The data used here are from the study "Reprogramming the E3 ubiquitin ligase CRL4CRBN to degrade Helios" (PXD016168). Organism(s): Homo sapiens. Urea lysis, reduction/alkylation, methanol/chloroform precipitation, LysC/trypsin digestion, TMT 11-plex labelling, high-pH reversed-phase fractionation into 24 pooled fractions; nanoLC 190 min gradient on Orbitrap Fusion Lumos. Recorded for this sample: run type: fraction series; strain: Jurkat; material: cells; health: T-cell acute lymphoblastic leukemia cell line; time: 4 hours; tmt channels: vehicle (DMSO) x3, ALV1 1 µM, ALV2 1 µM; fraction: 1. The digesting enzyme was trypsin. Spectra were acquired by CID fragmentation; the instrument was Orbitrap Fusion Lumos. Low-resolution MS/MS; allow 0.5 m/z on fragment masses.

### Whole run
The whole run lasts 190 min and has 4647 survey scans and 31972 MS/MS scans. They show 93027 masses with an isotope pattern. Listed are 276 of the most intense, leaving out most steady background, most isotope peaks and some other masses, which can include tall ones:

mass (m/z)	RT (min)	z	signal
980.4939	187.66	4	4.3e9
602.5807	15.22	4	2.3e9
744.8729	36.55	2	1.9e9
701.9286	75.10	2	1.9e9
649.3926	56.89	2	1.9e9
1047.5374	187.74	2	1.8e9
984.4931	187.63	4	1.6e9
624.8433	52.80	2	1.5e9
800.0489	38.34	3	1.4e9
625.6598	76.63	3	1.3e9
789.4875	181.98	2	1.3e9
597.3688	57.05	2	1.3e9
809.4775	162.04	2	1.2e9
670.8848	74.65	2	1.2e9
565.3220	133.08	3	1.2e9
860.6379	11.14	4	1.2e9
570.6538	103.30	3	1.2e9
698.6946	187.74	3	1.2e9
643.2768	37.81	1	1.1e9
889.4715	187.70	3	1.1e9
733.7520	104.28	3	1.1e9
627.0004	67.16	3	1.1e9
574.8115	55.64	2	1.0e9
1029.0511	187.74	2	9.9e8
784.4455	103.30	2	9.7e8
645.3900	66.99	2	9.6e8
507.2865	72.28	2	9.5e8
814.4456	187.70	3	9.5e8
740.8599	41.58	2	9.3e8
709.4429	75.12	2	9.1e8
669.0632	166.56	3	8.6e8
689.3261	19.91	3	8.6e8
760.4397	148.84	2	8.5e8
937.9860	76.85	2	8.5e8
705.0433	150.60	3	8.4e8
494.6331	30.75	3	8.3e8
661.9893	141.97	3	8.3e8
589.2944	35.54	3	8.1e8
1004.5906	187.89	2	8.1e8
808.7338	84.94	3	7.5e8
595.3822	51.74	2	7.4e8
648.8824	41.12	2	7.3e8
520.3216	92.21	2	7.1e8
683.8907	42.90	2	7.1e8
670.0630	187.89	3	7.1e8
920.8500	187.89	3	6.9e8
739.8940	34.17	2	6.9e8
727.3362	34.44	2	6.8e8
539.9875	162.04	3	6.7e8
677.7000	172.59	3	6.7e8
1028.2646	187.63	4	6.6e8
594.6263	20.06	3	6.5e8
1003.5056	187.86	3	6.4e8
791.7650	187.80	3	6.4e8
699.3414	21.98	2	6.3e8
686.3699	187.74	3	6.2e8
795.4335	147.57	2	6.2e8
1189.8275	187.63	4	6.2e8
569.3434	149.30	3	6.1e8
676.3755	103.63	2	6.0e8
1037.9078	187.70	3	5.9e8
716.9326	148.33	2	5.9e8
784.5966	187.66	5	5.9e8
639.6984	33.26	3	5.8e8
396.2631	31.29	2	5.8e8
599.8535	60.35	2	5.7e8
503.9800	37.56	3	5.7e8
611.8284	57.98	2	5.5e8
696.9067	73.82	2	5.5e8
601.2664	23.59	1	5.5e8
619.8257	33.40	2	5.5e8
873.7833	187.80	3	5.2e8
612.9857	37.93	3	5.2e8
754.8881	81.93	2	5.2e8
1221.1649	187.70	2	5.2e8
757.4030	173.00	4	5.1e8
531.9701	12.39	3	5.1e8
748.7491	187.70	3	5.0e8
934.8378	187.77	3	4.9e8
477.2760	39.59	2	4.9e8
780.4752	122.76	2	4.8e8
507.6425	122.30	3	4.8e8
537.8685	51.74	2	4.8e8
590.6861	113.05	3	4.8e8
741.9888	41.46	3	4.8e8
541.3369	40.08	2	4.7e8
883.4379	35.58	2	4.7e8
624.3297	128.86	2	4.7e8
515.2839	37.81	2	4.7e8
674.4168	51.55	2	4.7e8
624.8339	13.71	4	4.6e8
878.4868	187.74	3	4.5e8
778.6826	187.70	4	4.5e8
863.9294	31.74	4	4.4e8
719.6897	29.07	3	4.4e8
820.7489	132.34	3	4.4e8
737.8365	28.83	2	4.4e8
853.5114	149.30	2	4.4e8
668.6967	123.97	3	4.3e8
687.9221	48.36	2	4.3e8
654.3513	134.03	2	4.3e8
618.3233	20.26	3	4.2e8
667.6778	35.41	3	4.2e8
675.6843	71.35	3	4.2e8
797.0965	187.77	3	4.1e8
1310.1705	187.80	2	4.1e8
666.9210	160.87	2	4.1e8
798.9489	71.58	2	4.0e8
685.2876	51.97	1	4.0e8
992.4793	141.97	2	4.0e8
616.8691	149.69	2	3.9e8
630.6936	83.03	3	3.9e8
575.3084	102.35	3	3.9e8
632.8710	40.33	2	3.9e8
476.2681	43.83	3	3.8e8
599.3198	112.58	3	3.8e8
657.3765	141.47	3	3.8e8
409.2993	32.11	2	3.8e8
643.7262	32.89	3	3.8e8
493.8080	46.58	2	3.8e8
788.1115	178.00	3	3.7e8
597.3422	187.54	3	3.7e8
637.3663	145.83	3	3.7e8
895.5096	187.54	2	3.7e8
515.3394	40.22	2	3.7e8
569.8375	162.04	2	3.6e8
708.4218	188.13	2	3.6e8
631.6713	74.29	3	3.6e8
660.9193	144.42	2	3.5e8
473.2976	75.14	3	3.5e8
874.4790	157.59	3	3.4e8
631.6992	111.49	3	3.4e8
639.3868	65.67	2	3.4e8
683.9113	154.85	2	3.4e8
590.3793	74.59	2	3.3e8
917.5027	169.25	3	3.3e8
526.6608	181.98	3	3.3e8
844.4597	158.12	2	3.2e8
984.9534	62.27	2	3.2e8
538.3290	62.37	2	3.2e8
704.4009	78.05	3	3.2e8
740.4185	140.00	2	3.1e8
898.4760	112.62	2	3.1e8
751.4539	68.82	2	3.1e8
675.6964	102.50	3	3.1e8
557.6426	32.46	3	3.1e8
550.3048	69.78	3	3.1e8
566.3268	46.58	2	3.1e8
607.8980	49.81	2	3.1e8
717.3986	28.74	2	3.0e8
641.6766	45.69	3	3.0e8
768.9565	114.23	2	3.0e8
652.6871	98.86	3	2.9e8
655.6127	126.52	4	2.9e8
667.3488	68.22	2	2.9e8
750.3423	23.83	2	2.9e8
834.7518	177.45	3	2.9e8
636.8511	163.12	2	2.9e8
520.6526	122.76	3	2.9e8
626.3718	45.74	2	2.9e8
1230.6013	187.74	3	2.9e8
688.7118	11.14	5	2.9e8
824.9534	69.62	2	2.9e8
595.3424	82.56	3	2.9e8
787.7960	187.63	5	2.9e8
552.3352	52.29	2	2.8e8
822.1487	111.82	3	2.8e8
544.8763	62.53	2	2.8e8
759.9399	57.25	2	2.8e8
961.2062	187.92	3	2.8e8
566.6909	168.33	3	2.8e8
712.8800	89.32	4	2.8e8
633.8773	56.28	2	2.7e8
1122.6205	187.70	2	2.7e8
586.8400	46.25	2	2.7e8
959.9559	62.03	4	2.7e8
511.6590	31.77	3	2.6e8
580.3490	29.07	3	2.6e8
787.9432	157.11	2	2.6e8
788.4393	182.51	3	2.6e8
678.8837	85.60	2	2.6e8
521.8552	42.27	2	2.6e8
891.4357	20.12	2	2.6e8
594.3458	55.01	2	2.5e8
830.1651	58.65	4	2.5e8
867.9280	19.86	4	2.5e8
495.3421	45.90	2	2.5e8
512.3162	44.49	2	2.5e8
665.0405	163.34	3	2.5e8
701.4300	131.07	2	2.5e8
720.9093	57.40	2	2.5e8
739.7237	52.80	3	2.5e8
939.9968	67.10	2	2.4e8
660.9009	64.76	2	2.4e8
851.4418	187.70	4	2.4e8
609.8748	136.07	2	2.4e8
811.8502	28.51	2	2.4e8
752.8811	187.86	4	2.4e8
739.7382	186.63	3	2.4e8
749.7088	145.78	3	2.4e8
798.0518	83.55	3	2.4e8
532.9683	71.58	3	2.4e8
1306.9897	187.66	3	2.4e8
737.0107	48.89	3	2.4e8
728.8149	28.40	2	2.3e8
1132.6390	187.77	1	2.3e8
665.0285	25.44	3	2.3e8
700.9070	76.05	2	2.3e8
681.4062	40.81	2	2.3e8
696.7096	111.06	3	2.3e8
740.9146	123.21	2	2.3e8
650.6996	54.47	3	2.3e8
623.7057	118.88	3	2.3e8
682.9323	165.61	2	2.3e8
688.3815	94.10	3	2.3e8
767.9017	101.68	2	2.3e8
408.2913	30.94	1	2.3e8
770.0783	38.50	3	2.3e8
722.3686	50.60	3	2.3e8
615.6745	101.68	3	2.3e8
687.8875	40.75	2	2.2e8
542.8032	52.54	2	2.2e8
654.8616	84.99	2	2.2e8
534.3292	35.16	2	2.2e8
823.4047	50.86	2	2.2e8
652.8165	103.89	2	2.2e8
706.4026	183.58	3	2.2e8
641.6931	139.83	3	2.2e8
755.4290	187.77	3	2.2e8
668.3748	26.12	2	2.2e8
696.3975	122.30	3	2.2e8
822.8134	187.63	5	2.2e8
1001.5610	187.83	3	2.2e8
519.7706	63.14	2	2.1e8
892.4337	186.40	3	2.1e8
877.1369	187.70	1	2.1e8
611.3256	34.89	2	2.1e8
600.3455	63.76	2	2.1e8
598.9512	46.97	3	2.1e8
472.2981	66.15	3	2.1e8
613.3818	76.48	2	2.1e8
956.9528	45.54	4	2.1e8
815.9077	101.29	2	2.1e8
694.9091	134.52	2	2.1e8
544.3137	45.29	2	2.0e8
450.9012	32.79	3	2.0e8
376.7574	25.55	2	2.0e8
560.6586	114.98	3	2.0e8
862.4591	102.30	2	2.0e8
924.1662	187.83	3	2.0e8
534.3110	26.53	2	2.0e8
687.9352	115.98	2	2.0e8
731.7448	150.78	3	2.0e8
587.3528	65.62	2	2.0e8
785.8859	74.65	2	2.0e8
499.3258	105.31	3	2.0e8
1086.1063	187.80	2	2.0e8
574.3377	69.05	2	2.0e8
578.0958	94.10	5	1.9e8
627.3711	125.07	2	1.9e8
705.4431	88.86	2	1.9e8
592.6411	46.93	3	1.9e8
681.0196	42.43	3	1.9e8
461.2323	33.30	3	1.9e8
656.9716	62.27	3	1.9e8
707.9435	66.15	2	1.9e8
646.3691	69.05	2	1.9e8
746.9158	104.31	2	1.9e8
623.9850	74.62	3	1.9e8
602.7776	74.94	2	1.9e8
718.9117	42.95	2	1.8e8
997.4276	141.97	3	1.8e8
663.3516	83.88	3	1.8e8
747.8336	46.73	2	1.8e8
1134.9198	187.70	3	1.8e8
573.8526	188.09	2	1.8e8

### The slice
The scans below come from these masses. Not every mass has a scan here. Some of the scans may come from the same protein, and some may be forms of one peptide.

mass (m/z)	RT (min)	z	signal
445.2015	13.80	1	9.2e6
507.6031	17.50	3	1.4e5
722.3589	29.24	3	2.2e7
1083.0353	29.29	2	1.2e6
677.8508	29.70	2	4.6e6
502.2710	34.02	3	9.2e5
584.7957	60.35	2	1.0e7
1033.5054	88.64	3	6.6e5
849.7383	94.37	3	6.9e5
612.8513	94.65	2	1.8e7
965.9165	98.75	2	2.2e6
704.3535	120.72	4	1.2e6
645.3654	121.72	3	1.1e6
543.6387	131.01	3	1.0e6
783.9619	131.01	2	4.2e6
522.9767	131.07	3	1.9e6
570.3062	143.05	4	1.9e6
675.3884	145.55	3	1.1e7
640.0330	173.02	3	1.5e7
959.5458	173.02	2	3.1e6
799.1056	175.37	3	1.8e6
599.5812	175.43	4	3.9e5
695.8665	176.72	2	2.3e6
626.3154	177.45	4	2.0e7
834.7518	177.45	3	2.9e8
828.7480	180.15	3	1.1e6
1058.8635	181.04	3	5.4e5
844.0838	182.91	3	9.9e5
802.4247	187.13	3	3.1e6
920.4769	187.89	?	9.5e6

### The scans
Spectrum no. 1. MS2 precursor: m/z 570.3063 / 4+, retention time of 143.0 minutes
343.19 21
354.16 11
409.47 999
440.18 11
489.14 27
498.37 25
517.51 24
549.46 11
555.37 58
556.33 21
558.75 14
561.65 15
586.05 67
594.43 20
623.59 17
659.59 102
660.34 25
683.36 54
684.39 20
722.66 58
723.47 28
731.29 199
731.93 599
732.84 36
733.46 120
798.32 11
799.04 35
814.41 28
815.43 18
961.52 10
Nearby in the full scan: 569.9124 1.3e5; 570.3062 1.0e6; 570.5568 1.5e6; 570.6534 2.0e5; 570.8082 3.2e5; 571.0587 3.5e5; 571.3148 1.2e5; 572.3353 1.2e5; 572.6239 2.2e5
Putative peptide: [TMT6plex]-IPDQMFFHTDYRPLIR
Certainty: firm
From: Bromodomain and WD repeat-containing protein 3 (BRWD3, Q6RI45) (or a close relative)
Annotated peaks:
409.47	y6^2
731.29	b10^2
659.59	y10^2
586.05	y9^2
555.37	b3
683.36	b4
814.41	b5
498.37	y4
517.51	y8^2
343.19	b1
556.33	b3 M+1
684.39	b4 M+1
815.43	b5 M+1
961.52	b6

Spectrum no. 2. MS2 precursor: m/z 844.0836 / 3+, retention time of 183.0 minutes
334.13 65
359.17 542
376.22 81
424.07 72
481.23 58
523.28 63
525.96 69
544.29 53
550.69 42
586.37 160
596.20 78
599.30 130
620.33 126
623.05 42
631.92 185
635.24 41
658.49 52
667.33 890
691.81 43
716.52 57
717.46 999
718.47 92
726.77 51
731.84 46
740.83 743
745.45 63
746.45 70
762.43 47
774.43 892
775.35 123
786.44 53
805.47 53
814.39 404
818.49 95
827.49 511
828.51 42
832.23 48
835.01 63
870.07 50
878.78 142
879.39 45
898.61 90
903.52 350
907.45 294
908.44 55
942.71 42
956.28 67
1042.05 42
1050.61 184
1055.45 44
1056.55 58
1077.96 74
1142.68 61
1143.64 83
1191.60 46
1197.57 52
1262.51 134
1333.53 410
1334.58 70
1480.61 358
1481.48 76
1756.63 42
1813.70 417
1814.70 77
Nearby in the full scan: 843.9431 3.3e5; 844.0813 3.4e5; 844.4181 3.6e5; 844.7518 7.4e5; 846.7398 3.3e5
Putative peptide: [TMT6plex]-LATGS[Formyl]DDNC[Carbamidomethyl]AAFFEGPPFK[TMT6plex]
Certainty: tentative
Also possible: [TMT6plex]-LAT[Formyl]GSDDNC[Carbamidomethyl]AAFFEGPPFK[TMT6plex] - speculative
From: WD repeat-containing protein 1 (WDR1, O75083)
Annotated peaks for the leading candidate:
717.46	y4
774.43	y5
667.33	b11^2
740.83	b12^2
359.17	y4^2 or y1-NH3
1813.70	b15
1333.53	b11
814.39	b13^2
1480.61	b12
903.52	y6
907.45	b15^2
631.92	b10^2
1050.61	y7
878.78	b14^2
1262.51	b10
599.30	y8^2
620.33	y3
775.35	y5 M+1
718.47	y4 M+1
898.61	b15-H2O^2
376.22	y1
596.20	b9^2
1814.70	b15 M+1
1481.48	b12 M+1
1077.96	b18^2
1334.58	b11 M+1
525.96	y7^2
523.28	y2
805.47	b13-H2O^2
544.29	a4
1197.57	y8
658.49	b11-H2O^2
870.07	b14-H2O^2
1191.60	b9
731.84	b12-H2O^2
1756.63	b14

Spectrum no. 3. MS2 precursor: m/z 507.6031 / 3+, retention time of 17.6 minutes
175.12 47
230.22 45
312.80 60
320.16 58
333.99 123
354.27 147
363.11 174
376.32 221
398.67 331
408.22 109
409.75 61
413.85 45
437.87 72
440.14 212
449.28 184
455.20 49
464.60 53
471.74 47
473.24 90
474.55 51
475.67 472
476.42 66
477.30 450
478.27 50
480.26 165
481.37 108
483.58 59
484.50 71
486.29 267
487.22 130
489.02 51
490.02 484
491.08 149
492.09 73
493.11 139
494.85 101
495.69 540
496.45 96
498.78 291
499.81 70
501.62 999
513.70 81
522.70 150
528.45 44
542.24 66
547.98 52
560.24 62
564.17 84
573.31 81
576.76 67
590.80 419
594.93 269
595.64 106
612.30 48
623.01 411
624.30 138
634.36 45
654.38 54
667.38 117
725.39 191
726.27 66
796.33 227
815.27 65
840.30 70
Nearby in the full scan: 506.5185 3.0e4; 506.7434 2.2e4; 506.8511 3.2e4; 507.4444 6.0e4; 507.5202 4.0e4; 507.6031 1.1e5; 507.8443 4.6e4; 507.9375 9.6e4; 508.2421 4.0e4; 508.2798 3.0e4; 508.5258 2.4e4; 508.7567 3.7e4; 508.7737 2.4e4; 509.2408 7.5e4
Putative peptide: [TMT6plex]-HNWETM[Oxidation]TK[TMT6plex]
Certainty: firm
From: Thioredoxin reductase 3 (TXNRD3, Q86VQ6)
Annotated peaks:
501.62	precursor-H2O^3
477.30	y2
398.67	b4^2
796.33	b4
376.32	y1
725.39	y4
449.28	b5^2
363.11	y4^2
522.70	b6^2
354.27	y4-H2O^2
624.30	y3
667.38	b3
573.31	b7^2
513.70	b6-H2O^2
726.27	y4 M+1
312.80	y3^2
478.27	y2 M+1

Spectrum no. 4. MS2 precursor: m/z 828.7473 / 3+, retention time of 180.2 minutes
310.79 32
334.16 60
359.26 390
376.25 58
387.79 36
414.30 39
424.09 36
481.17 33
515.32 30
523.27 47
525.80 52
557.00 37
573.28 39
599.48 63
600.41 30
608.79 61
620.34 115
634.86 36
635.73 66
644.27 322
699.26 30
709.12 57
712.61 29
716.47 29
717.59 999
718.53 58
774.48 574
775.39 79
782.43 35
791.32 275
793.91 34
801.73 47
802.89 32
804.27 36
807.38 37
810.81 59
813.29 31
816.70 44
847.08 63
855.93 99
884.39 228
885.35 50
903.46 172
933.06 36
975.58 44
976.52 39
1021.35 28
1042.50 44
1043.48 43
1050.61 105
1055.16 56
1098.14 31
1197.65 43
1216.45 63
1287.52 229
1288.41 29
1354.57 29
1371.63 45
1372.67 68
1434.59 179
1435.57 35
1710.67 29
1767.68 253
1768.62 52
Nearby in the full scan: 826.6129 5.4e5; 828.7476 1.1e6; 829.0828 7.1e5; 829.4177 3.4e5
Putative peptide: [TMT6plex]-LATGSD[Dehydrated]DNC[Carbamidomethyl]AAFFEGPPFK[TMT6plex]
Certainty: tentative
Also possible: [TMT6plex]-LATGS[Dehydrated]DDNC[Carbamidomethyl]AAFFEGPPFK[TMT6plex] - speculative; [TMT6plex]-LAT[Dehydrated]GSDDNC[Carbamidomethyl]AAFFEGPPFK[TMT6plex] - speculative
From: WD repeat-containing protein 1 (WDR1, O75083)
Annotated peaks for the leading candidate:
717.59	b12^2 or y4
774.48	y5
359.26	y4^2
644.27	b11^2
791.32	b13^2
1767.68	b15
1287.52	b11
884.39	b15^2
1434.59	b12
903.46	y6
620.34	y3
1050.61	y7
855.93	b14^2 or y13-H2O^2
775.39	y5 M+1
1216.45	b10
608.79	b10^2
376.25	y1
1055.16	b18^2
525.80	y7^2
1768.62	b15 M+1
523.27	y2
1197.65	y8
414.30	b2
573.28	b9^2
807.38	y12^2
634.86	y9^2
933.06	b16^2
387.79	y5^2
1435.57	b12 M+1
782.43	b13-H2O^2
310.79	y3^2
515.32	b3
1288.41	b11 M+1
1710.67	b14

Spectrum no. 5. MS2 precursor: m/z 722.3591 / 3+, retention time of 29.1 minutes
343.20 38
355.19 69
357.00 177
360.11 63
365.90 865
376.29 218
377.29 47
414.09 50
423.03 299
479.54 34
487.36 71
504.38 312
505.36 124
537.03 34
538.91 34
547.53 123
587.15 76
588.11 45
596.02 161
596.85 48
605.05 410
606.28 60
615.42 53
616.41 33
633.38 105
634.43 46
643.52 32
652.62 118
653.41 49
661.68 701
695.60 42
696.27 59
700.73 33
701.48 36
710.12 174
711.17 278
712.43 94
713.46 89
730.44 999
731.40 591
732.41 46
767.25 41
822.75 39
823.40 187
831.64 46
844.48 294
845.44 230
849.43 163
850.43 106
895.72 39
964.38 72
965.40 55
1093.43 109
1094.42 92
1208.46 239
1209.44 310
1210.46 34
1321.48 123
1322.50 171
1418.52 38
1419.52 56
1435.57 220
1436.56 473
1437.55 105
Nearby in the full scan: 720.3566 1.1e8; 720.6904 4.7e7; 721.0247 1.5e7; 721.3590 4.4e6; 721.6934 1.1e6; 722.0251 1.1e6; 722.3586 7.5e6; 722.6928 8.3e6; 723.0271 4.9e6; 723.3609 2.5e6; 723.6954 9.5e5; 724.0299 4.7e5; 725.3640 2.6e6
Putative peptide: [TMT6plex]-TSSTNEDEDLNPEQK[TMT6plex]
Certainty: firm
From: Transcription factor 12 (TCF12, Q99081)
Annotated peaks:
730.44	y4
365.90	y4^2
661.68	b10^2
731.40	y4 M+1
605.05	b9^2
504.38	y2
423.03	y5^2
844.48	y5
1208.46	b9
1435.57	b11
376.29	y1
849.43	b6
596.02	b9-H2O^2
547.53	b8^2
1321.48	b10
1093.43	b8
850.43	b6 M+1
633.38	y3
712.43	y4-H2O
1094.42	b8 M+1
964.38	b7
965.40	b7 M+1
615.42	y3-H2O
377.29	y1 M+1
634.43	y3 M+1
537.03	y7^2

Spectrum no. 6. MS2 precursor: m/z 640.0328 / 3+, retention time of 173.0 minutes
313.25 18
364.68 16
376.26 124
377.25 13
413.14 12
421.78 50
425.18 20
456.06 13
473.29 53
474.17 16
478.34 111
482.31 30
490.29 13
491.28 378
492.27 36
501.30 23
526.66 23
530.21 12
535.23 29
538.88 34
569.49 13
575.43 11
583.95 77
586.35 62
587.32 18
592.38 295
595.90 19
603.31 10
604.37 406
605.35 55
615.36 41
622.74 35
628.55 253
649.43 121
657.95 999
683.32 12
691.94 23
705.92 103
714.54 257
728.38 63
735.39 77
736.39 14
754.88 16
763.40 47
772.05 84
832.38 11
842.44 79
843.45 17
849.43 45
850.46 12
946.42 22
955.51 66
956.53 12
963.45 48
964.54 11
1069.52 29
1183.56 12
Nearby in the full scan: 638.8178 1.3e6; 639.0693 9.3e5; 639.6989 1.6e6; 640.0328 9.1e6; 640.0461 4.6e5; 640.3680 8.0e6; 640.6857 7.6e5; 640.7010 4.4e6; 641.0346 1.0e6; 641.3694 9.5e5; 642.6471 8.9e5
Putative peptide: [TMT6plex]-SLANLNLNNMLDK[TMT6plex]
Certainty: firm
From: mRNA decay activator protein ZFP36L2 (ZFP36L2, P47974)
Annotated peaks:
657.95	b10^2
604.37	y3
491.28	y2
592.38	b9^2
714.54	b11^2
376.26	y1
478.34	b7^2
772.05	b12^2
842.44	b6
735.39	y4
955.51	b7
728.38	b5
586.35	y3-H2O
605.35	y3 M+1
421.78	b6^2
963.45	y6
849.43	y5
615.36	b4
492.27	y2 M+1
538.88	y7^2
482.31	y6^2
1069.52	b8
535.23	b8^2
501.30	b3
946.42	y6-NH3
587.32	y3-H2O M+1
843.45	b6 M+1
736.39	y4 M+1
377.25	y1 M+1
956.53	b7 M+1
850.46	y5 M+1
964.54	y6 M+1

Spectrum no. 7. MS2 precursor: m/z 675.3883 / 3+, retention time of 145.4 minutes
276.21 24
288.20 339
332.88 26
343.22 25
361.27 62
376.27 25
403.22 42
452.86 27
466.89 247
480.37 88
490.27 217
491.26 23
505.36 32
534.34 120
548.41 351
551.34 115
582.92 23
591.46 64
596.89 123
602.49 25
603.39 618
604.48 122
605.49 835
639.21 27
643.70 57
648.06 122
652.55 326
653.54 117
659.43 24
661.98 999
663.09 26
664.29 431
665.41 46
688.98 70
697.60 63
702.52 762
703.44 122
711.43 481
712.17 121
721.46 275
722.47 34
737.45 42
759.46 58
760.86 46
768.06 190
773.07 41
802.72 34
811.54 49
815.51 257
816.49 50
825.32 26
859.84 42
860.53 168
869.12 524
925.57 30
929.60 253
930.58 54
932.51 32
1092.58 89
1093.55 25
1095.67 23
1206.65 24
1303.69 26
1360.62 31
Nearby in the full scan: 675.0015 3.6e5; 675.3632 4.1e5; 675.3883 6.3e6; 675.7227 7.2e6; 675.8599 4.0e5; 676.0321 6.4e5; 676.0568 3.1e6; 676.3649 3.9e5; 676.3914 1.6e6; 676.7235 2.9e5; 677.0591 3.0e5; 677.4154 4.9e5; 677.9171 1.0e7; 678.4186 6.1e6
Putative peptide: [TMT6plex]-IHALGPNYNLVISDLR
Certainty: firm
From: SLAM family member 5 (CD84, Q9UIB8)
Annotated peaks:
661.98	b10^2
605.49	b9^2
702.52	y6
603.39	y5
869.12	b14^2
711.43	b11^2
548.41	b8^2
288.20	y2
652.55	y11^2
721.46	b5
815.51	y7
929.60	y8
466.89	b7^2
490.27	y4
768.06	b12^2
604.48	y5 M+1
534.34	b3-NH3
551.34	b3
1092.58	y9
480.37	b2
361.27	b5^2
930.58	y8 M+1
816.49	y7 M+1
811.54	b13^2
737.45	y13^2
403.22	y3
773.07	y14^2
722.47	b5 M+1
932.51	b7
1360.62	y12
925.57	b15^2
332.88	b4^2
1303.69	y11
343.22	b1
1093.55	y9 M+1
276.21	b3^2
1206.65	y10
1095.67	b8
491.26	y4 M+1

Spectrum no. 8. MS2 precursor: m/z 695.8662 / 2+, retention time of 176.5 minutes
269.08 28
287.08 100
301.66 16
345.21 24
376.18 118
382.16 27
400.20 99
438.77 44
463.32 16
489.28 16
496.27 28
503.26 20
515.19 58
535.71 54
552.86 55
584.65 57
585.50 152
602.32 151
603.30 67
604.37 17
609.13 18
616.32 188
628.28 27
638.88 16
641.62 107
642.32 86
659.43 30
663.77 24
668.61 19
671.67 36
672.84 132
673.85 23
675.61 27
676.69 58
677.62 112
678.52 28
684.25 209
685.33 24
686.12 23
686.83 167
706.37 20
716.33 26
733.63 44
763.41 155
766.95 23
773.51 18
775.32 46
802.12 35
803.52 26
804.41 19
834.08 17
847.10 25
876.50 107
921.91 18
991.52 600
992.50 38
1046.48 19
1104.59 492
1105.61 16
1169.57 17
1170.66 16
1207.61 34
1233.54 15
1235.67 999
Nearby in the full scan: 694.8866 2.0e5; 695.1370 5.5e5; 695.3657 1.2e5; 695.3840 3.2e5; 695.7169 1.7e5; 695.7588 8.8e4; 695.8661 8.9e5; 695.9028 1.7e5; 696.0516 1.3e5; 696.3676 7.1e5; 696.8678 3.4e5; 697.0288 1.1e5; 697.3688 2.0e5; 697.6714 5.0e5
Putative peptide: [TMT6plex]-DTGIFLDLMH
Certainty: firm
From: X-ray repair cross-complementing protein 6 (XRCC6, P12956)
Annotated peaks:
1235.67	b9
991.52	b7
1104.59	b8
616.32	b4
686.83	precursor-H2O^2
763.41	b5
876.50	b6
287.08	y2
400.20	y3
515.19	y4
775.32	y6
992.50	b7 M+1
1207.61	a9
269.08	y2-H2O
382.16	y3-H2O
628.28	y5
345.21	b1
503.26	b3
1105.61	b8 M+1

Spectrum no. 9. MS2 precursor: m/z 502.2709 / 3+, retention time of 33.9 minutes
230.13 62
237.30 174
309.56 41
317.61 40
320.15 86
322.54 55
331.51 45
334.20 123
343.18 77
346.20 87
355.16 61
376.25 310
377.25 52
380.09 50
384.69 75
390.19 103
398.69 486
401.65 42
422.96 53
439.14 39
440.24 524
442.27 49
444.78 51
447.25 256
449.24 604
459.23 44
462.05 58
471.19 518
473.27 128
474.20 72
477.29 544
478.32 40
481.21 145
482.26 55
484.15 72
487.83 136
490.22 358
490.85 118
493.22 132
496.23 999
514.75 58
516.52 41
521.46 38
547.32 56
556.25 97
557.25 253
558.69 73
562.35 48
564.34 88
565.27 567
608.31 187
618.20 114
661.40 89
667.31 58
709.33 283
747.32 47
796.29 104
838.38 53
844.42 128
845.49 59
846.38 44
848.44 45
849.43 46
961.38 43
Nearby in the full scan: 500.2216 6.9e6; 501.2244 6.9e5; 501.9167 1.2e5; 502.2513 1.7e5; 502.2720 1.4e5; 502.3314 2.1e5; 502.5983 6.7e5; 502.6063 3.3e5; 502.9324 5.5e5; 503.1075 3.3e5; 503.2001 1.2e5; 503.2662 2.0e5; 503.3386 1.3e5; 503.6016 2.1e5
Relative to scan 3, this peptide measures about 16.00 Da lighter. Recurring here: scan 3's b3, b4, b4^2, b5^2, y1 and y2. Moved by the same mass, divided by the ion's charge: that scan's b6^2 to 514.75, b7^2 to 565.27, y3 to 608.31, y4 to 709.33, y4^2 to 355.16.
Putative peptide: [TMT6plex]-HNWETMTK[TMT6plex]
Certainty: firm
From: Thioredoxin reductase 3 (TXNRD3, Q86VQ6)
Annotated peaks:
496.23	precursor-H2O^3
449.24	b5^2
565.27	b7^2
477.29	y2
440.24	b5-H2O^2
398.69	b4^2
376.25	y1
709.33	y4
608.31	y3
481.21	b2
334.20	b3^2
796.29	b4
390.19	b4-NH3^2 or b4-H2O^2
556.25	b7-H2O^2
346.20	y4-H2O^2
355.16	y4^2
667.31	b3
514.75	b6^2
482.26	b2 M+1
838.38	y5
377.25	y1 M+1
459.23	y2-H2O
478.32	y2 M+1

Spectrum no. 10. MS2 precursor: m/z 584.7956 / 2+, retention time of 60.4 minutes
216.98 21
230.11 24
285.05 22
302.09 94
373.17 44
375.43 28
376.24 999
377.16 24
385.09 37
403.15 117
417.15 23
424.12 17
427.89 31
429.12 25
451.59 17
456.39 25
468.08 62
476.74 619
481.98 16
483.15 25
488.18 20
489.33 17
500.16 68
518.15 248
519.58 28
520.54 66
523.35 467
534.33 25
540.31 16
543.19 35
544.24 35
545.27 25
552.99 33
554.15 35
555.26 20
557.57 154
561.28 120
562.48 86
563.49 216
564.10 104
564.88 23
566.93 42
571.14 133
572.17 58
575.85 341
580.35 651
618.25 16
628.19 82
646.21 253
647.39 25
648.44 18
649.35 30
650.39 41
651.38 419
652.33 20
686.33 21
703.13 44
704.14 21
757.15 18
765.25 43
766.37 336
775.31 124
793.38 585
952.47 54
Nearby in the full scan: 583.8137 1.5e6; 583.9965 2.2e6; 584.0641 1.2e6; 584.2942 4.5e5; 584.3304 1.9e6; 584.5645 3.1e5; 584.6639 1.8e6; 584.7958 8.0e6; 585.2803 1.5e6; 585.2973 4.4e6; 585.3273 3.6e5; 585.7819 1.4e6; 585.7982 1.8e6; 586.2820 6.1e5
Putative peptide: TDWDAGFK[TMT6plex]
Certainty: firm
From: Nuclear cap-binding protein subunit 2 (NCBP2, P52298)
Annotated peaks:
376.24	y1
580.35	y3
476.74	y6^2
793.38	b7
523.35	y2
651.38	y4
575.85	precursor-H2O^2
766.37	y5
646.21	b6
518.15	b4
571.14	b5-H2O
775.31	b7-H2O
561.28	a5
403.15	b3
628.19	b6-H2O
500.16	b4-H2O
572.17	b5-H2O M+1
952.47	y6
765.25	a7
385.09	b3-H2O
534.33	y7^2
647.39	b6 M+1
377.16	y1 M+1
216.98	b2
652.33	y4 M+1

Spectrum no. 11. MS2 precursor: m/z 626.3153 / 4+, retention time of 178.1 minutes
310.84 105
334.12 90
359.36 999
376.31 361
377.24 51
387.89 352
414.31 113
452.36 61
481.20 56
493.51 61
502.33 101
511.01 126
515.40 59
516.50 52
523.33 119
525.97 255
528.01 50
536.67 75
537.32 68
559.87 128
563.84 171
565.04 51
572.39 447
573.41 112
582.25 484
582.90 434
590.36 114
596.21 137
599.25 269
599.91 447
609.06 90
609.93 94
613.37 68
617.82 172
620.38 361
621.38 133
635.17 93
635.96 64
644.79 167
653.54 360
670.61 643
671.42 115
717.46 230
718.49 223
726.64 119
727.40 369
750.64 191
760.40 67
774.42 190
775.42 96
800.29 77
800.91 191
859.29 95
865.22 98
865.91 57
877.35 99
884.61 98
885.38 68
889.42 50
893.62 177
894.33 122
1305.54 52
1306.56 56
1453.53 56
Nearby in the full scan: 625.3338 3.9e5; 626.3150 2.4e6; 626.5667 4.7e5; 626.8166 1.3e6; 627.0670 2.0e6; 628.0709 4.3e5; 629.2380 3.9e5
Putative peptide: [TMT6plex]-LATGSDDNC[Carbamidomethyl]AAFFEGPPFK[TMT6plex]
Certainty: firm
From: WD repeat-containing protein 1 (WDR1, O75083)
Annotated peaks:
359.36	y4^2
670.61	y10^2
582.25	b9^2
572.39	b4
620.38	y3
376.31	y1
653.54	b11^2
387.89	y5^2 or b6^2
599.25	y8^2
525.97	y7^2
717.46	y4
750.64	y11^2
774.42	b6 or y5
893.62	b15^2
617.82	b10^2
621.38	y3 M+1
523.33	y2
414.31	b2
573.41	b4 M+1
310.84	y3^2
502.33	b8^2
884.61	b15-H2O^2
865.22	y13^2 or b14^2
635.17	y9^2
609.06	b10-H2O^2
800.29	b13^2
452.36	y6^2
515.40	b3
1305.54	b11
377.24	y1 M+1
889.42	b7

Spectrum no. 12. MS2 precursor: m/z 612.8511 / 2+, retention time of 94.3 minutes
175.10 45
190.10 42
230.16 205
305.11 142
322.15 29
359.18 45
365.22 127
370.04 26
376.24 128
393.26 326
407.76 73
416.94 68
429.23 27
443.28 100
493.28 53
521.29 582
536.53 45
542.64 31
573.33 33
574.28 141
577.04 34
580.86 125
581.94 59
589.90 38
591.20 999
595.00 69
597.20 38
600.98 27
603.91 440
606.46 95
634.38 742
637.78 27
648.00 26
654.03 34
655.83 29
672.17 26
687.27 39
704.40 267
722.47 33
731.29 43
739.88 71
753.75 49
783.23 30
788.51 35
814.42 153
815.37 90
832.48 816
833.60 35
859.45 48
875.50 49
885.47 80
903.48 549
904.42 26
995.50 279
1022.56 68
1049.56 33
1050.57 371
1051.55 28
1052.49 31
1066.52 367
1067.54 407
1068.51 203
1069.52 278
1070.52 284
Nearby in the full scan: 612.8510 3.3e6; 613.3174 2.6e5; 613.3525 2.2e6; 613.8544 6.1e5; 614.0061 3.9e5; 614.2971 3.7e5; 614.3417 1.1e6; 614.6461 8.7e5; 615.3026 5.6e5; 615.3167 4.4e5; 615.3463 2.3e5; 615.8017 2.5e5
Putative peptide: [TMT6plex]-YQLPTAFR
Certainty: firm
From: Xaa-Arg dipeptidase (PM20D2, Q8IYS1)
Annotated peaks:
591.20	y5
832.48	y7
634.38	b3
521.29	b2
903.48	b6
603.91	precursor-H2O^2
1050.57	b7
393.26	y3 or b1
704.40	y6
814.42	b5-H2O or y7-H2O
305.11	y2-NH3
574.28	y5-NH3
376.24	y3-NH3
365.22	a1
606.46	a3
885.47	b6-H2O
1022.56	a7
493.28	a2
875.50	a6
175.10	y1
731.29	b4
833.60	y7 M+1
573.33	y5-H2O
322.15	y2
1051.55	b7 M+1
904.42	b6 M+1

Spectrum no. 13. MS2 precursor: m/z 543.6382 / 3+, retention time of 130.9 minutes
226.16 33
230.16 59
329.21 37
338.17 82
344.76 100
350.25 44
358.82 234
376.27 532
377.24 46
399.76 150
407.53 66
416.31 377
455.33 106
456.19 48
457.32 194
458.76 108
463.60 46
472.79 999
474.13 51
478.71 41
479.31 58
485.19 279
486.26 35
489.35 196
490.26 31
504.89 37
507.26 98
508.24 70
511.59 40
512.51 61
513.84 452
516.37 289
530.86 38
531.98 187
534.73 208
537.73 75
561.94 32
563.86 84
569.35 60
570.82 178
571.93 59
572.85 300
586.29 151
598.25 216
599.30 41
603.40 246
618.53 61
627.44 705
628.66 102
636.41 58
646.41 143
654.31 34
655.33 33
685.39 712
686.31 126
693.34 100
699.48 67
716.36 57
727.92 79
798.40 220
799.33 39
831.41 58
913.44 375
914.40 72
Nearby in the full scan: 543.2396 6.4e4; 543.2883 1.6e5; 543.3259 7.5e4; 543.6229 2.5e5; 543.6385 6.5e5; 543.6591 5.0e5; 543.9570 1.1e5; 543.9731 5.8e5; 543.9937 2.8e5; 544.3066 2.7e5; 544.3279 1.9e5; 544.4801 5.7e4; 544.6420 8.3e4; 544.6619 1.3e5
Putative peptide: K[TMT6plex]PGGFDISLFYR
Certainty: good
From: X-ray repair cross-complementing protein 6 (XRCC6, P12956)
Annotated peaks:
472.79	b7^2
685.39	y5
627.44	y11-H2O^2
416.31	b6^2
913.44	y7
572.85	b9^2
516.37	b8^2
485.19	y3
358.82	b5^2
798.40	y6
598.25	y4
457.32	y7^2
399.76	y6^2
646.41	b10^2
686.31	y5 M+1
455.33	b2
507.26	b8-H2O^2
563.86	b9-H2O^2
338.17	y2
727.92	b11^2
914.40	y7 M+1
569.35	b4
831.41	b6
636.41	y11^2
716.36	b5
599.30	y4 M+1
799.33	y6 M+1
530.86	y8^2
486.26	y3 M+1

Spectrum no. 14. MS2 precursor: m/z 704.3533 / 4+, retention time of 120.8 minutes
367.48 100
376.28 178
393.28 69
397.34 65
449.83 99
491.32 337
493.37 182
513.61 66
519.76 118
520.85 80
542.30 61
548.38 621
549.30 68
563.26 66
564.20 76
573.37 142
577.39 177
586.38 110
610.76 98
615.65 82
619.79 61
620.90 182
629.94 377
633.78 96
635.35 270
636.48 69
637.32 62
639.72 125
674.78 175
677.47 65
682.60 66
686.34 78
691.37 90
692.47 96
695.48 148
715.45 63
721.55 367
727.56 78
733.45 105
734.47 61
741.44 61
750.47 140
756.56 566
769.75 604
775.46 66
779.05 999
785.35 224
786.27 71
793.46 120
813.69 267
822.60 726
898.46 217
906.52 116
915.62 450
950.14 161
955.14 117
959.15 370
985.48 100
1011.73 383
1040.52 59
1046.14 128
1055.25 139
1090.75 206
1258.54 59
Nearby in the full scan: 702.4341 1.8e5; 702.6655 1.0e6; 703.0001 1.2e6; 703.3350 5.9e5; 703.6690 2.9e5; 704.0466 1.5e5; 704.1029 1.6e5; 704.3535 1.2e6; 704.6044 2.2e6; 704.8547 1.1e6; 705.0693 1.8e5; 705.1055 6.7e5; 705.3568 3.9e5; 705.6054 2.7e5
Putative peptide: AHDGGIYAISWSPDSTHLLSASGDK[TMT6plex]
Certainty: firm
From: WD repeat-containing protein 1 (WDR1, O75083)
Annotated peaks:
779.05	y13^2
822.60	y14^2
548.38	y3
756.56	b22^3
915.62	y15^2
1011.73	b19^2
629.94	b12^2
959.15	y16^2
721.55	y12-H2O^2 or b21-H2O^3
491.32	y2
635.35	y4
785.35	b8
898.46	b9 or b17^2
1090.75	b21^2
620.90	b12-H2O^2
493.37	b10^2
376.28	y1
674.78	b19^3
950.14	y16-H2O^2
1055.25	b20^2
1046.14	b20-H2O^2
639.72	y16^3
793.46	y6
519.76	y13^3
955.14	b18^2
906.52	y7
586.38	b11^2
985.48	b10
449.83	b9^2
610.76	y15^3
686.34	a7
786.27	b8 M+1
393.28	b8^2
636.48	y4 M+1
549.30	y3 M+1
775.46	y6-H2O
397.34	y6^2
677.47	y17^3
1258.54	b12

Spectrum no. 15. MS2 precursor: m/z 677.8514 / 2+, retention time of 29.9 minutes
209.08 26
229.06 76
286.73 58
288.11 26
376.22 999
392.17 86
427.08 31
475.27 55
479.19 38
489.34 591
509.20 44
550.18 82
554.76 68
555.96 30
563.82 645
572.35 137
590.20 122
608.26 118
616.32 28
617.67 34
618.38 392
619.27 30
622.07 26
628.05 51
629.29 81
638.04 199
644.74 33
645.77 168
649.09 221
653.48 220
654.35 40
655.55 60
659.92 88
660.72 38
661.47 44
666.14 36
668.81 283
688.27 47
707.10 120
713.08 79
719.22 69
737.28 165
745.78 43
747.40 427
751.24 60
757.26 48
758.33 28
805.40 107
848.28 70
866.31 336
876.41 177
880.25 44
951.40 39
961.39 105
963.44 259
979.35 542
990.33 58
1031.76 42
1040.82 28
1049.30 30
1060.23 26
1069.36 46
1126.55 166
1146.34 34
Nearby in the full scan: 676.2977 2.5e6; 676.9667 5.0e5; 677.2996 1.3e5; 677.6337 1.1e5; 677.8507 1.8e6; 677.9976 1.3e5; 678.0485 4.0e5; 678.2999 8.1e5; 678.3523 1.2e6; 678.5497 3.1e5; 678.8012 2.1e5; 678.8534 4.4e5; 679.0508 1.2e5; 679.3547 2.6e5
Putative peptide: VEYSEEELK[TMT6plex]
Certainty: firm
From: X-ray repair cross-complementing protein 6 (XRCC6, P12956)
Annotated peaks:
376.22	y1
563.82	y7^2
489.34	y2
979.35	b8
747.40	y4
618.38	y3
866.31	b7
668.81	precursor-H2O^2
963.44	y6
876.41	y5
1126.55	y7
737.28	b6
590.20	b5-H2O
608.26	b5
961.39	b8-H2O
392.17	b3
229.06	b2
848.28	b7-H2O
719.22	b6-H2O
951.40	a8
479.19	b4
619.27	y3 M+1

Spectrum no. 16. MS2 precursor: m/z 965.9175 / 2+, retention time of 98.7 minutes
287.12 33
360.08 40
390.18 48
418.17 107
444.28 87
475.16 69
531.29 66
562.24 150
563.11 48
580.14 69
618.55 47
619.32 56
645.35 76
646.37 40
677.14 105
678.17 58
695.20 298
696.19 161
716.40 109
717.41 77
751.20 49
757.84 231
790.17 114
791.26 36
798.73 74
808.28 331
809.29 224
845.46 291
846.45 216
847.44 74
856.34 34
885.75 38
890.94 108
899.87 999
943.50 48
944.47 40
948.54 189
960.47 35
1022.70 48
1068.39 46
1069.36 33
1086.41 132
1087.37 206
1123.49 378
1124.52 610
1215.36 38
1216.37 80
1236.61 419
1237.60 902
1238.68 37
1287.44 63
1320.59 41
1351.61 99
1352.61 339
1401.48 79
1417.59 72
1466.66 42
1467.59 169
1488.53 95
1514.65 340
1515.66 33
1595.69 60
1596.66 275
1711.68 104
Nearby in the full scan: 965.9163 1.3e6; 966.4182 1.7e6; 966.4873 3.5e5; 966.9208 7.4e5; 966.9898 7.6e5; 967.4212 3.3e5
Putative peptide: [TMT6plex]-TLSNAEDYLDDEDSD
Certainty: firm
From: Osteoclast-stimulating factor 1 (OSTF1, Q92882)
Annotated peaks:
1236.61	b9
1123.49	b8
808.28	y7
695.20	y6
845.46	b6
809.29	y7 M+1
696.19	y6 M+1
562.24	y5-H2O
1086.41	y9
790.17	y7-H2O
716.40	b5
677.14	y6-H2O
1351.61	b10
444.28	b2
645.35	b4
580.14	y5
531.29	b3
1595.69	b12
943.50	b7-NH3
1068.39	y9-H2O
1466.66	b11
646.37	b4 M+1
1215.36	y10
791.26	y7-H2O M+1
960.47	b7
1069.36	y9-H2O M+1

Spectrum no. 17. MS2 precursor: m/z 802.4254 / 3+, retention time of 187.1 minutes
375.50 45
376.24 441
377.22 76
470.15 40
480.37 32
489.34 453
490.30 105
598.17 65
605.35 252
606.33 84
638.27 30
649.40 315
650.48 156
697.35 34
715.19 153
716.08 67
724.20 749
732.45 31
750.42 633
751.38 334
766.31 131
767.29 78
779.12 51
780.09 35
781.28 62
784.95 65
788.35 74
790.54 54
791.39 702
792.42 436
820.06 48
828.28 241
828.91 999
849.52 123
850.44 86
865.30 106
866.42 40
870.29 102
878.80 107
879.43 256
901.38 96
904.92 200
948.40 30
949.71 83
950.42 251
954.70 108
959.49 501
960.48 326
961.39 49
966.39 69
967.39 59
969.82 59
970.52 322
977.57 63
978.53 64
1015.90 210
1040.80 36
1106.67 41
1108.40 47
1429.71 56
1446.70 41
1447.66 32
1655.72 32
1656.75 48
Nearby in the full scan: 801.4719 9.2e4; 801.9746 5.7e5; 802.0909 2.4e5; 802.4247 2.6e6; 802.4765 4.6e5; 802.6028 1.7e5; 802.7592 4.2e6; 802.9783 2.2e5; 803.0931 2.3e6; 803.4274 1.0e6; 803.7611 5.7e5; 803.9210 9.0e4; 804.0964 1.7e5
Putative peptide: [TMT6plex]-DFLWPAPNEEQVTC[Carbamidomethyl]LK[TMT6plex]
Certainty: firm
From: Bifunctional 3'-5' exonuclease/ATP-dependent helicase WRN (WRN, Q14191)
Annotated peaks:
828.91	b12^2
724.20	y10^2
791.39	b4
750.42	y4
959.49	b6
489.34	y2
376.24	y1
792.42	b4 M+1
751.38	y4 M+1
960.48	b6 M+1
649.40	y3
879.43	b13^2
605.35	b3
950.42	b14-H2O^2 or b14-NH3^2
1015.90	b15^2
715.19	b10^2 or y10-H2O^2
849.52	y5
490.30	y2 M+1
901.38	y13^2
850.44	y5 M+1
606.33	b3 M+1
377.22	y1 M+1
977.57	y6
1429.71	y10-NH3
1446.70	y10
1106.67	y7
1655.72	b12
1447.66	y10 M+1
732.45	y4-H2O

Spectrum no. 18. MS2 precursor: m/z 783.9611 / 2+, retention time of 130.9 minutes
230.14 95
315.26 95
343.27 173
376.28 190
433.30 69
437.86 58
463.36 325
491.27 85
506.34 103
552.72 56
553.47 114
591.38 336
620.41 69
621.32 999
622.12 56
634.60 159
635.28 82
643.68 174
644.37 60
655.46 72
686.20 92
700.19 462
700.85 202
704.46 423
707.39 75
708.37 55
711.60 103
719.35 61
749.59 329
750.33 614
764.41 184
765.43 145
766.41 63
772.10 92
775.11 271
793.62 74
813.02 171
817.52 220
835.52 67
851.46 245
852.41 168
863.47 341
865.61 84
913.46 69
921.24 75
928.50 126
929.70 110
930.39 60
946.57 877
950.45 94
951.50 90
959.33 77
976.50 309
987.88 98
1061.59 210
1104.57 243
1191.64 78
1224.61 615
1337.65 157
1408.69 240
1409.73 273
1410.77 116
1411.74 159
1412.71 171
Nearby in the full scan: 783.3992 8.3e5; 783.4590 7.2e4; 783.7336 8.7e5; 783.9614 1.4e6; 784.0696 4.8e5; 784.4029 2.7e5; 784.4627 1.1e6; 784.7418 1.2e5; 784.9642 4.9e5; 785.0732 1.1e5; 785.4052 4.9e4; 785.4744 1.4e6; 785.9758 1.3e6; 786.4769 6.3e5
Putative peptide: [TMT6plex]-IYDEILQSK[TMT6plex]
Certainty: firm
From: SLAM family member 5 (CD84, Q9UIB8)
Annotated peaks:
621.32	b3
946.57	y6
1224.61	y8
750.33	b4
704.46	y4
863.47	b5
591.38	y3
463.36	y2
976.50	b6
775.11	precursor-H2O^2
1104.57	b7
817.52	y5
1061.59	y7
376.28	y1
343.27	b1
928.50	y6-H2O
506.34	b2
315.26	a1
1191.64	b8
835.52	a5
622.12	b3 M+1

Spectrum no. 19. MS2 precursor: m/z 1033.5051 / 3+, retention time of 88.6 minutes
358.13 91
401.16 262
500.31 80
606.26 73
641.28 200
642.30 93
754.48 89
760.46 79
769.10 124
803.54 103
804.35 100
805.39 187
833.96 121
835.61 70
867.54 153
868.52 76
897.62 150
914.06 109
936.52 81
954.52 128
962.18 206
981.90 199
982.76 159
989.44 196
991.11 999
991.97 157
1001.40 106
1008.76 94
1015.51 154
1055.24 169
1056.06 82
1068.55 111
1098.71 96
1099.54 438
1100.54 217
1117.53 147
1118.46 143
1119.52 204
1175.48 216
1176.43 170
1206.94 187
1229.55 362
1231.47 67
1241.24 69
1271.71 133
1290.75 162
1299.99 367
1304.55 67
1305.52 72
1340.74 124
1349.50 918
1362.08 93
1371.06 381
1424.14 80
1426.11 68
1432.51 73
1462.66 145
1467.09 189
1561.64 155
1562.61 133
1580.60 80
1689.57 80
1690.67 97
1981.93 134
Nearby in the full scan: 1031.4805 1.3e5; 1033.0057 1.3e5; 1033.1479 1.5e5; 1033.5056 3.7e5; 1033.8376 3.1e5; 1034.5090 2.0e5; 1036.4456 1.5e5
Putative peptide: [TMT6plex]-QPADLLSYPGHQEQEGESSESVVPER as its M+1 isotope
Certainty: good
Also possible: [TMT6plex]-QPADLLSYPGHQ[Deamidated]EQEGESSESVVPER - speculative
From: Bromodomain and WD repeat-containing protein 3 (BRWD3, Q6RI45)
Annotated peaks for the leading candidate:
991.11	y18^2
1349.50	b23^2
1099.54	b8-H2O
1371.06	y25^2
1299.99	b22^2
1229.55	y22^2
401.16	y3
1175.48	y11
962.18	b15^2
641.28	b4
989.44	y9
1206.94	b20^2
1176.43	y11 M+1
1055.24	b17^2
1290.75	b22-H2O^2
1561.64	y14
867.54	b6
897.62	b14^2
1117.53	b8
1462.66	b25^2
1118.46	y10
1271.71	b10
1562.61	y14 M+1
954.52	b7
769.10	b12^2
914.06	y16^2
1690.67	y15 M+1
1098.71	b18^2
1362.08	y25-NH3^2 or y25-H2O^2
642.30	b4 M+1
358.13	b1
754.48	b5
936.52	b7-H2O
1689.57	y15
500.31	y4
868.52	b6 M+1
1432.51	y13
1241.24	b21-H2O^2
1304.55	y12

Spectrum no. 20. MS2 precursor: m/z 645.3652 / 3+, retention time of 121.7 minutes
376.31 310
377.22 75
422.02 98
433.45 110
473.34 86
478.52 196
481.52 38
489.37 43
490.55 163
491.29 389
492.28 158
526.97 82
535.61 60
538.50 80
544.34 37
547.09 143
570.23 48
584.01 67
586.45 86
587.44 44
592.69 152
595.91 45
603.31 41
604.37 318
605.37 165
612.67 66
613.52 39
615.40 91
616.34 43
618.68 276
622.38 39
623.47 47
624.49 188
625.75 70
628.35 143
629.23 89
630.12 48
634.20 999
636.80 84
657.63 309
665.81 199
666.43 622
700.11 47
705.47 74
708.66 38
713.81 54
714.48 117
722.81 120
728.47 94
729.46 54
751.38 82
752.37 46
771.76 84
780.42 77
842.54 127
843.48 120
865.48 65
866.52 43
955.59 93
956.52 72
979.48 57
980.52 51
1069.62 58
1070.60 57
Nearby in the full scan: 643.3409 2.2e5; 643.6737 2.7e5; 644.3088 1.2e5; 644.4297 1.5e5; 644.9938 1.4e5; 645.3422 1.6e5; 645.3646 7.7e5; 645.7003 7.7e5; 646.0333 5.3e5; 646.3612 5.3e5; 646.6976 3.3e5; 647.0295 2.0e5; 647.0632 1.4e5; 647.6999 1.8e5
Relative to scan 6, the neutral mass is about 16.00 Da heavier. The peaks in common include that scan's b6^2, b7, b7^2, b8, b9^2, y1, y2 and y3. Moved by the same mass, divided by the ion's charge: that scan's b10^2 to 665.81, y4 to 751.38, y5 to 865.48, y6 to 979.48, y6^2 to 490.55.
Putative peptide: [TMT6plex]-SLANLNLNNM[Oxidation]LDK[TMT6plex]
Certainty: firm
From: mRNA decay activator protein ZFP36L2 (ZFP36L2, P47974)
Annotated peaks:
491.29	y2
604.37	y3
376.31	y1
665.81	b10^2
478.52	b7^2
605.37	y3 M+1
490.55	y6^2
492.28	y2 M+1
592.69	b9^2
547.09	y7^2
842.54	b6
433.45	y5^2
422.02	b6^2
728.47	b5
955.59	b7
615.40	b4
473.34	a3 or y2-H2O
586.45	y3-H2O
751.38	y4
377.22	y1 M+1
956.52	b7 M+1
865.48	y5
1069.62	b8
979.48	y6
729.46	b5 M+1
752.37	y4 M+1
587.44	y3-H2O M+1
866.52	y5 M+1
616.34	b4 M+1

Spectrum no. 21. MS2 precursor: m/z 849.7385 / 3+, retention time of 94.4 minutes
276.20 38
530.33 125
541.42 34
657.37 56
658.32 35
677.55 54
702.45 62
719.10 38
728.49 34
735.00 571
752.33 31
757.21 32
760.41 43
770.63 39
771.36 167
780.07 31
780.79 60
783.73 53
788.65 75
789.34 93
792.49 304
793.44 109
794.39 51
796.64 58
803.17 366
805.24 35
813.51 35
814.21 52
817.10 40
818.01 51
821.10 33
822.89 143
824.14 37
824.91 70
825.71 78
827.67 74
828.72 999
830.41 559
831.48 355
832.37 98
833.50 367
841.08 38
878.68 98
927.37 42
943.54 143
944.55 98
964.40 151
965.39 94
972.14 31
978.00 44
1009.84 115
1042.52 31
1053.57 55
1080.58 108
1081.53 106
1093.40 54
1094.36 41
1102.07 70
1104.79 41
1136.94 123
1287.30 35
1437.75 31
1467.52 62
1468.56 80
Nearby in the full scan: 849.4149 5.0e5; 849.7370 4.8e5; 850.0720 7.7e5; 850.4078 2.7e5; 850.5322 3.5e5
Putative peptide: [TMT6plex]-NADFDGDEM[Oxidation]NLHLPQSLETR
Certainty: firm
From: DNA-directed RNA polymerase II subunit RPB1 (POLR2A, P24928)
Annotated peaks:
830.41	y7
803.17	b12^2
831.48	y7 M+1
792.49	y13^2
964.40	b7
943.54	y8
530.33	b3
1136.94	b18^2
1009.84	y17^2
1080.58	y9
878.68	y15^2
944.55	y8 M+1
965.39	b7 M+1
1467.52	b11
1093.40	b8
1094.36	b8 M+1
276.20	y2
813.51	y7-NH3
1437.75	y12-NH3
972.14	b15^2

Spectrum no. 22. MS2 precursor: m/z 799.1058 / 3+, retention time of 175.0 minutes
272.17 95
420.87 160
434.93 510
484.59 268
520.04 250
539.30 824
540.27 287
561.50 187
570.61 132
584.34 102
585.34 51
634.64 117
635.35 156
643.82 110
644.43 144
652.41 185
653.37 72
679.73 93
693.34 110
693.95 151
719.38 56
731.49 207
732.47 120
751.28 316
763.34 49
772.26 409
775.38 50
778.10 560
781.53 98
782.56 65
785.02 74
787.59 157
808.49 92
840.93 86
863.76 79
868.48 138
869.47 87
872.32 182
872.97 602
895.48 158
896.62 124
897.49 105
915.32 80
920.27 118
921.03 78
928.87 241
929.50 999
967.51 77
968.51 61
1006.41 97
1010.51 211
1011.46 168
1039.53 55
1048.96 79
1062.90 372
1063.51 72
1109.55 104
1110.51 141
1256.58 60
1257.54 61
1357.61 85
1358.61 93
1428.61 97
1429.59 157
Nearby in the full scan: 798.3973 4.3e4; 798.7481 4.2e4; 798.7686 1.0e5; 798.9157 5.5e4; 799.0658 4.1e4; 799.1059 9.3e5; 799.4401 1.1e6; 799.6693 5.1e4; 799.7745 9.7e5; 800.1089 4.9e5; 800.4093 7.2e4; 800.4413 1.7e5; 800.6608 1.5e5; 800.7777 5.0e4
Putative peptide: [TMT6plex]-LLQFHVATM[Oxidation]VDNELPGLPR
Certainty: firm
From: DNA-directed RNA polymerase II subunit RPB1 (POLR2A, P24928)
Annotated peaks:
539.30	y5
434.93	b5^2
1062.90	b17^2
751.28	b11^2
540.27	y5 M+1
484.59	b6^2
520.04	b7^2
928.87	b14^2
1010.51	y9
731.49	b4
652.41	y6
872.32	b13^2
1011.46	y9 M+1
895.48	y8
868.48	b5
570.61	b8^2
732.47	b4 M+1
643.82	b9^2
693.34	b10^2
1109.55	y10
584.34	b3
781.53	y7
1428.61	y13
1006.41	b16^2
272.17	y2
869.47	b5 M+1
1357.61	y12
967.51	b6
653.37	y6 M+1
1256.58	y11
585.34	b3 M+1
763.34	y7-H2O

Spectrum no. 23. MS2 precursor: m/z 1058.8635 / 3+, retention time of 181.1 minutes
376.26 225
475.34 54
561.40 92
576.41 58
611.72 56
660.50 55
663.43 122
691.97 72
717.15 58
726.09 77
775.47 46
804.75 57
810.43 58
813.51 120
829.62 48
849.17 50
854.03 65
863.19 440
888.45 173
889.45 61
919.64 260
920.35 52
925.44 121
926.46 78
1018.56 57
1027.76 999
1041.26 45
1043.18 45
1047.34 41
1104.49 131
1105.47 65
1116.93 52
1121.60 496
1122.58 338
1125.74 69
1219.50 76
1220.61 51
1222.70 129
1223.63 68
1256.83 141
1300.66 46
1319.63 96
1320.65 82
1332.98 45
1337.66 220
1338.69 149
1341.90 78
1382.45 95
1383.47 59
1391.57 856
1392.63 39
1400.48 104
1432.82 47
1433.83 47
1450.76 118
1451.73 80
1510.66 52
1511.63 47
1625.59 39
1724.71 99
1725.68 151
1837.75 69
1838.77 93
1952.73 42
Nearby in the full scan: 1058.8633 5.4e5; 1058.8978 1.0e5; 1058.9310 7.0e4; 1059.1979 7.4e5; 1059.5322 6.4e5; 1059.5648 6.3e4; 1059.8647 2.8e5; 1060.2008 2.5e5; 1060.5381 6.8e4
Putative peptide: [TMT6plex]-QQDSSLSEDYQDVIDTPVDFSTVK[TMT6plex]
Certainty: firm
From: Bromodomain and WD repeat-containing protein 3 (BRWD3, Q6RI45)
Annotated peaks:
1027.76	b16^2
1391.57	b23-H2O^2
1121.60	y8
863.19	b13^2
1122.58	y8 M+1
919.64	b14^2
376.26	y1
1337.66	y10
888.45	b6
1338.69	y10 M+1
1256.83	b20^2
1104.49	b8
1222.70	y9
663.43	y4
925.44	y6
813.51	b12^2
1450.76	y11
1724.71	b13
1319.63	y10-H2O
1382.45	b10
1838.77	b14 M+1
561.40	y8^2
1451.73	y11 M+1
926.46	y6 M+1
726.09	y11^2
1219.50	b9
1837.75	b14
1125.74	b18^2
1223.63	y9 M+1
854.03	b13-H2O^2
1105.47	b8 M+1
889.45	b6 M+1
1383.47	b10 M+1
810.43	y5
576.41	y3
1018.56	b16-H2O^2
611.72	y9^2
475.34	y2
1510.66	b11
1220.61	b9 M+1
1433.83	y11-NH3
1432.82	y11-H2O
1511.63	b11 M+1
1952.73	b15
1625.59	b12

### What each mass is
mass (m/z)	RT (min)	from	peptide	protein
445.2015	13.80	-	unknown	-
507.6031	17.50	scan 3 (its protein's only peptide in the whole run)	[TMT6plex]-HNWETM[Oxidation]TK[TMT6plex]	TXNRD3 (rests on one peptide)
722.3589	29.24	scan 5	[TMT6plex]-TSSTNEDEDLNPEQK[TMT6plex]	TCF12
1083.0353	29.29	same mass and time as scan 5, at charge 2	[TMT6plex]-TSSTNEDEDLNPEQK[TMT6plex]	TCF12
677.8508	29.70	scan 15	VEYSEEELK[TMT6plex]	XRCC6
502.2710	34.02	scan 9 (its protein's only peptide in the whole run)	[TMT6plex]-HNWETMTK[TMT6plex]	TXNRD3 (rests on one peptide)
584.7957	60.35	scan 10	TDWDAGFK[TMT6plex]	NCBP2
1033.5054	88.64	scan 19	[TMT6plex]-QPADLLSYPGHQEQEGESSESVVPER as its M+1 isotope	BRWD3
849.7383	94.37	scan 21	[TMT6plex]-NADFDGDEM[Oxidation]NLHLPQSLETR	POLR2A
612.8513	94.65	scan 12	[TMT6plex]-YQLPTAFR	PM20D2
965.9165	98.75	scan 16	[TMT6plex]-TLSNAEDYLDDEDSD	OSTF1
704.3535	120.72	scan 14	AHDGGIYAISWSPDSTHLLSASGDK[TMT6plex]	WDR1
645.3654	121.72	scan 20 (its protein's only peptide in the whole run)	[TMT6plex]-SLANLNLNNM[Oxidation]LDK[TMT6plex]	ZFP36L2 (rests on one peptide)
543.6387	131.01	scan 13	K[TMT6plex]PGGFDISLFYR	XRCC6
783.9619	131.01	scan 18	[TMT6plex]-IYDEILQSK[TMT6plex]	CD84
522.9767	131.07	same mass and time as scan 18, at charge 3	[TMT6plex]-IYDEILQSK[TMT6plex]	CD84
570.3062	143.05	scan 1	[TMT6plex]-IPDQMFFHTDYRPLIR	BRWD3 (or a close relative)
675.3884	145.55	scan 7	[TMT6plex]-IHALGPNYNLVISDLR	CD84
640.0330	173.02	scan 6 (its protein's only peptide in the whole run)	[TMT6plex]-SLANLNLNNMLDK[TMT6plex]	ZFP36L2 (rests on one peptide)
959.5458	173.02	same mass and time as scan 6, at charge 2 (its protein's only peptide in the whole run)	[TMT6plex]-SLANLNLNNMLDK[TMT6plex]	ZFP36L2 (rests on one peptide)
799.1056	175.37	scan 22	[TMT6plex]-LLQFHVATM[Oxidation]VDNELPGLPR	POLR2A
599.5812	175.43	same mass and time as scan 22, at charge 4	[TMT6plex]-LLQFHVATM[Oxidation]VDNELPGLPR	POLR2A
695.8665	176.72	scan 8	[TMT6plex]-DTGIFLDLMH	XRCC6
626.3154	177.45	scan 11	[TMT6plex]-LATGSDDNC[Carbamidomethyl]AAFFEGPPFK[TMT6plex]	WDR1
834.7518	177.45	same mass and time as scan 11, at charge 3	[TMT6plex]-LATGSDDNC[Carbamidomethyl]AAFFEGPPFK[TMT6plex]	WDR1
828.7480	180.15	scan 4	[TMT6plex]-LATGSD[Dehydrated]DNC[Carbamidomethyl]AAFFEGPPFK[TMT6plex] (site uncertain)	WDR1
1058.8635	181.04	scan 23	[TMT6plex]-QQDSSLSEDYQDVIDTPVDFSTVK[TMT6plex]	BRWD3
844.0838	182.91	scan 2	[TMT6plex]-LATGS[Formyl]DDNC[Carbamidomethyl]AAFFEGPPFK[TMT6plex] (site uncertain)	WDR1
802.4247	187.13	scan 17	[TMT6plex]-DFLWPAPNEEQVTC[Carbamidomethyl]LK[TMT6plex]	WRN
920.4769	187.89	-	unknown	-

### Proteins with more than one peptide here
- Scans 1, 19 and 23: 3 peptides of Bromodomain and WD repeat-containing protein 3 (BRWD3, Q6RI45). These scans cover residues 551-566 and 1327-1376 of its 1802 residues. 1 of the peptides could also come from a close relative.
- Scans 2, 4, 11 and 14: 2 peptides of WD repeat-containing protein 1 (WDR1, O75083). These scans cover residues 162-180 and 232-256 of its 606 residues.
- Scans 7 and 18: 2 peptides of SLAM family member 5 (CD84, Q9UIB8). These scans cover residues 85-100 and 295-303 of its 345 residues.
- Scans 8, 13 and 15: 3 peptides of X-ray repair cross-complementing protein 6 (XRCC6, P12956). These scans cover residues 195-204, 207-218 and 557-565 of its 609 residues.
- Scans 21 and 22: 2 peptides of DNA-directed RNA polymerase II subunit RPB1 (POLR2A, P24928). These scans cover residues 309-327 and 493-512 of its 1970 residues.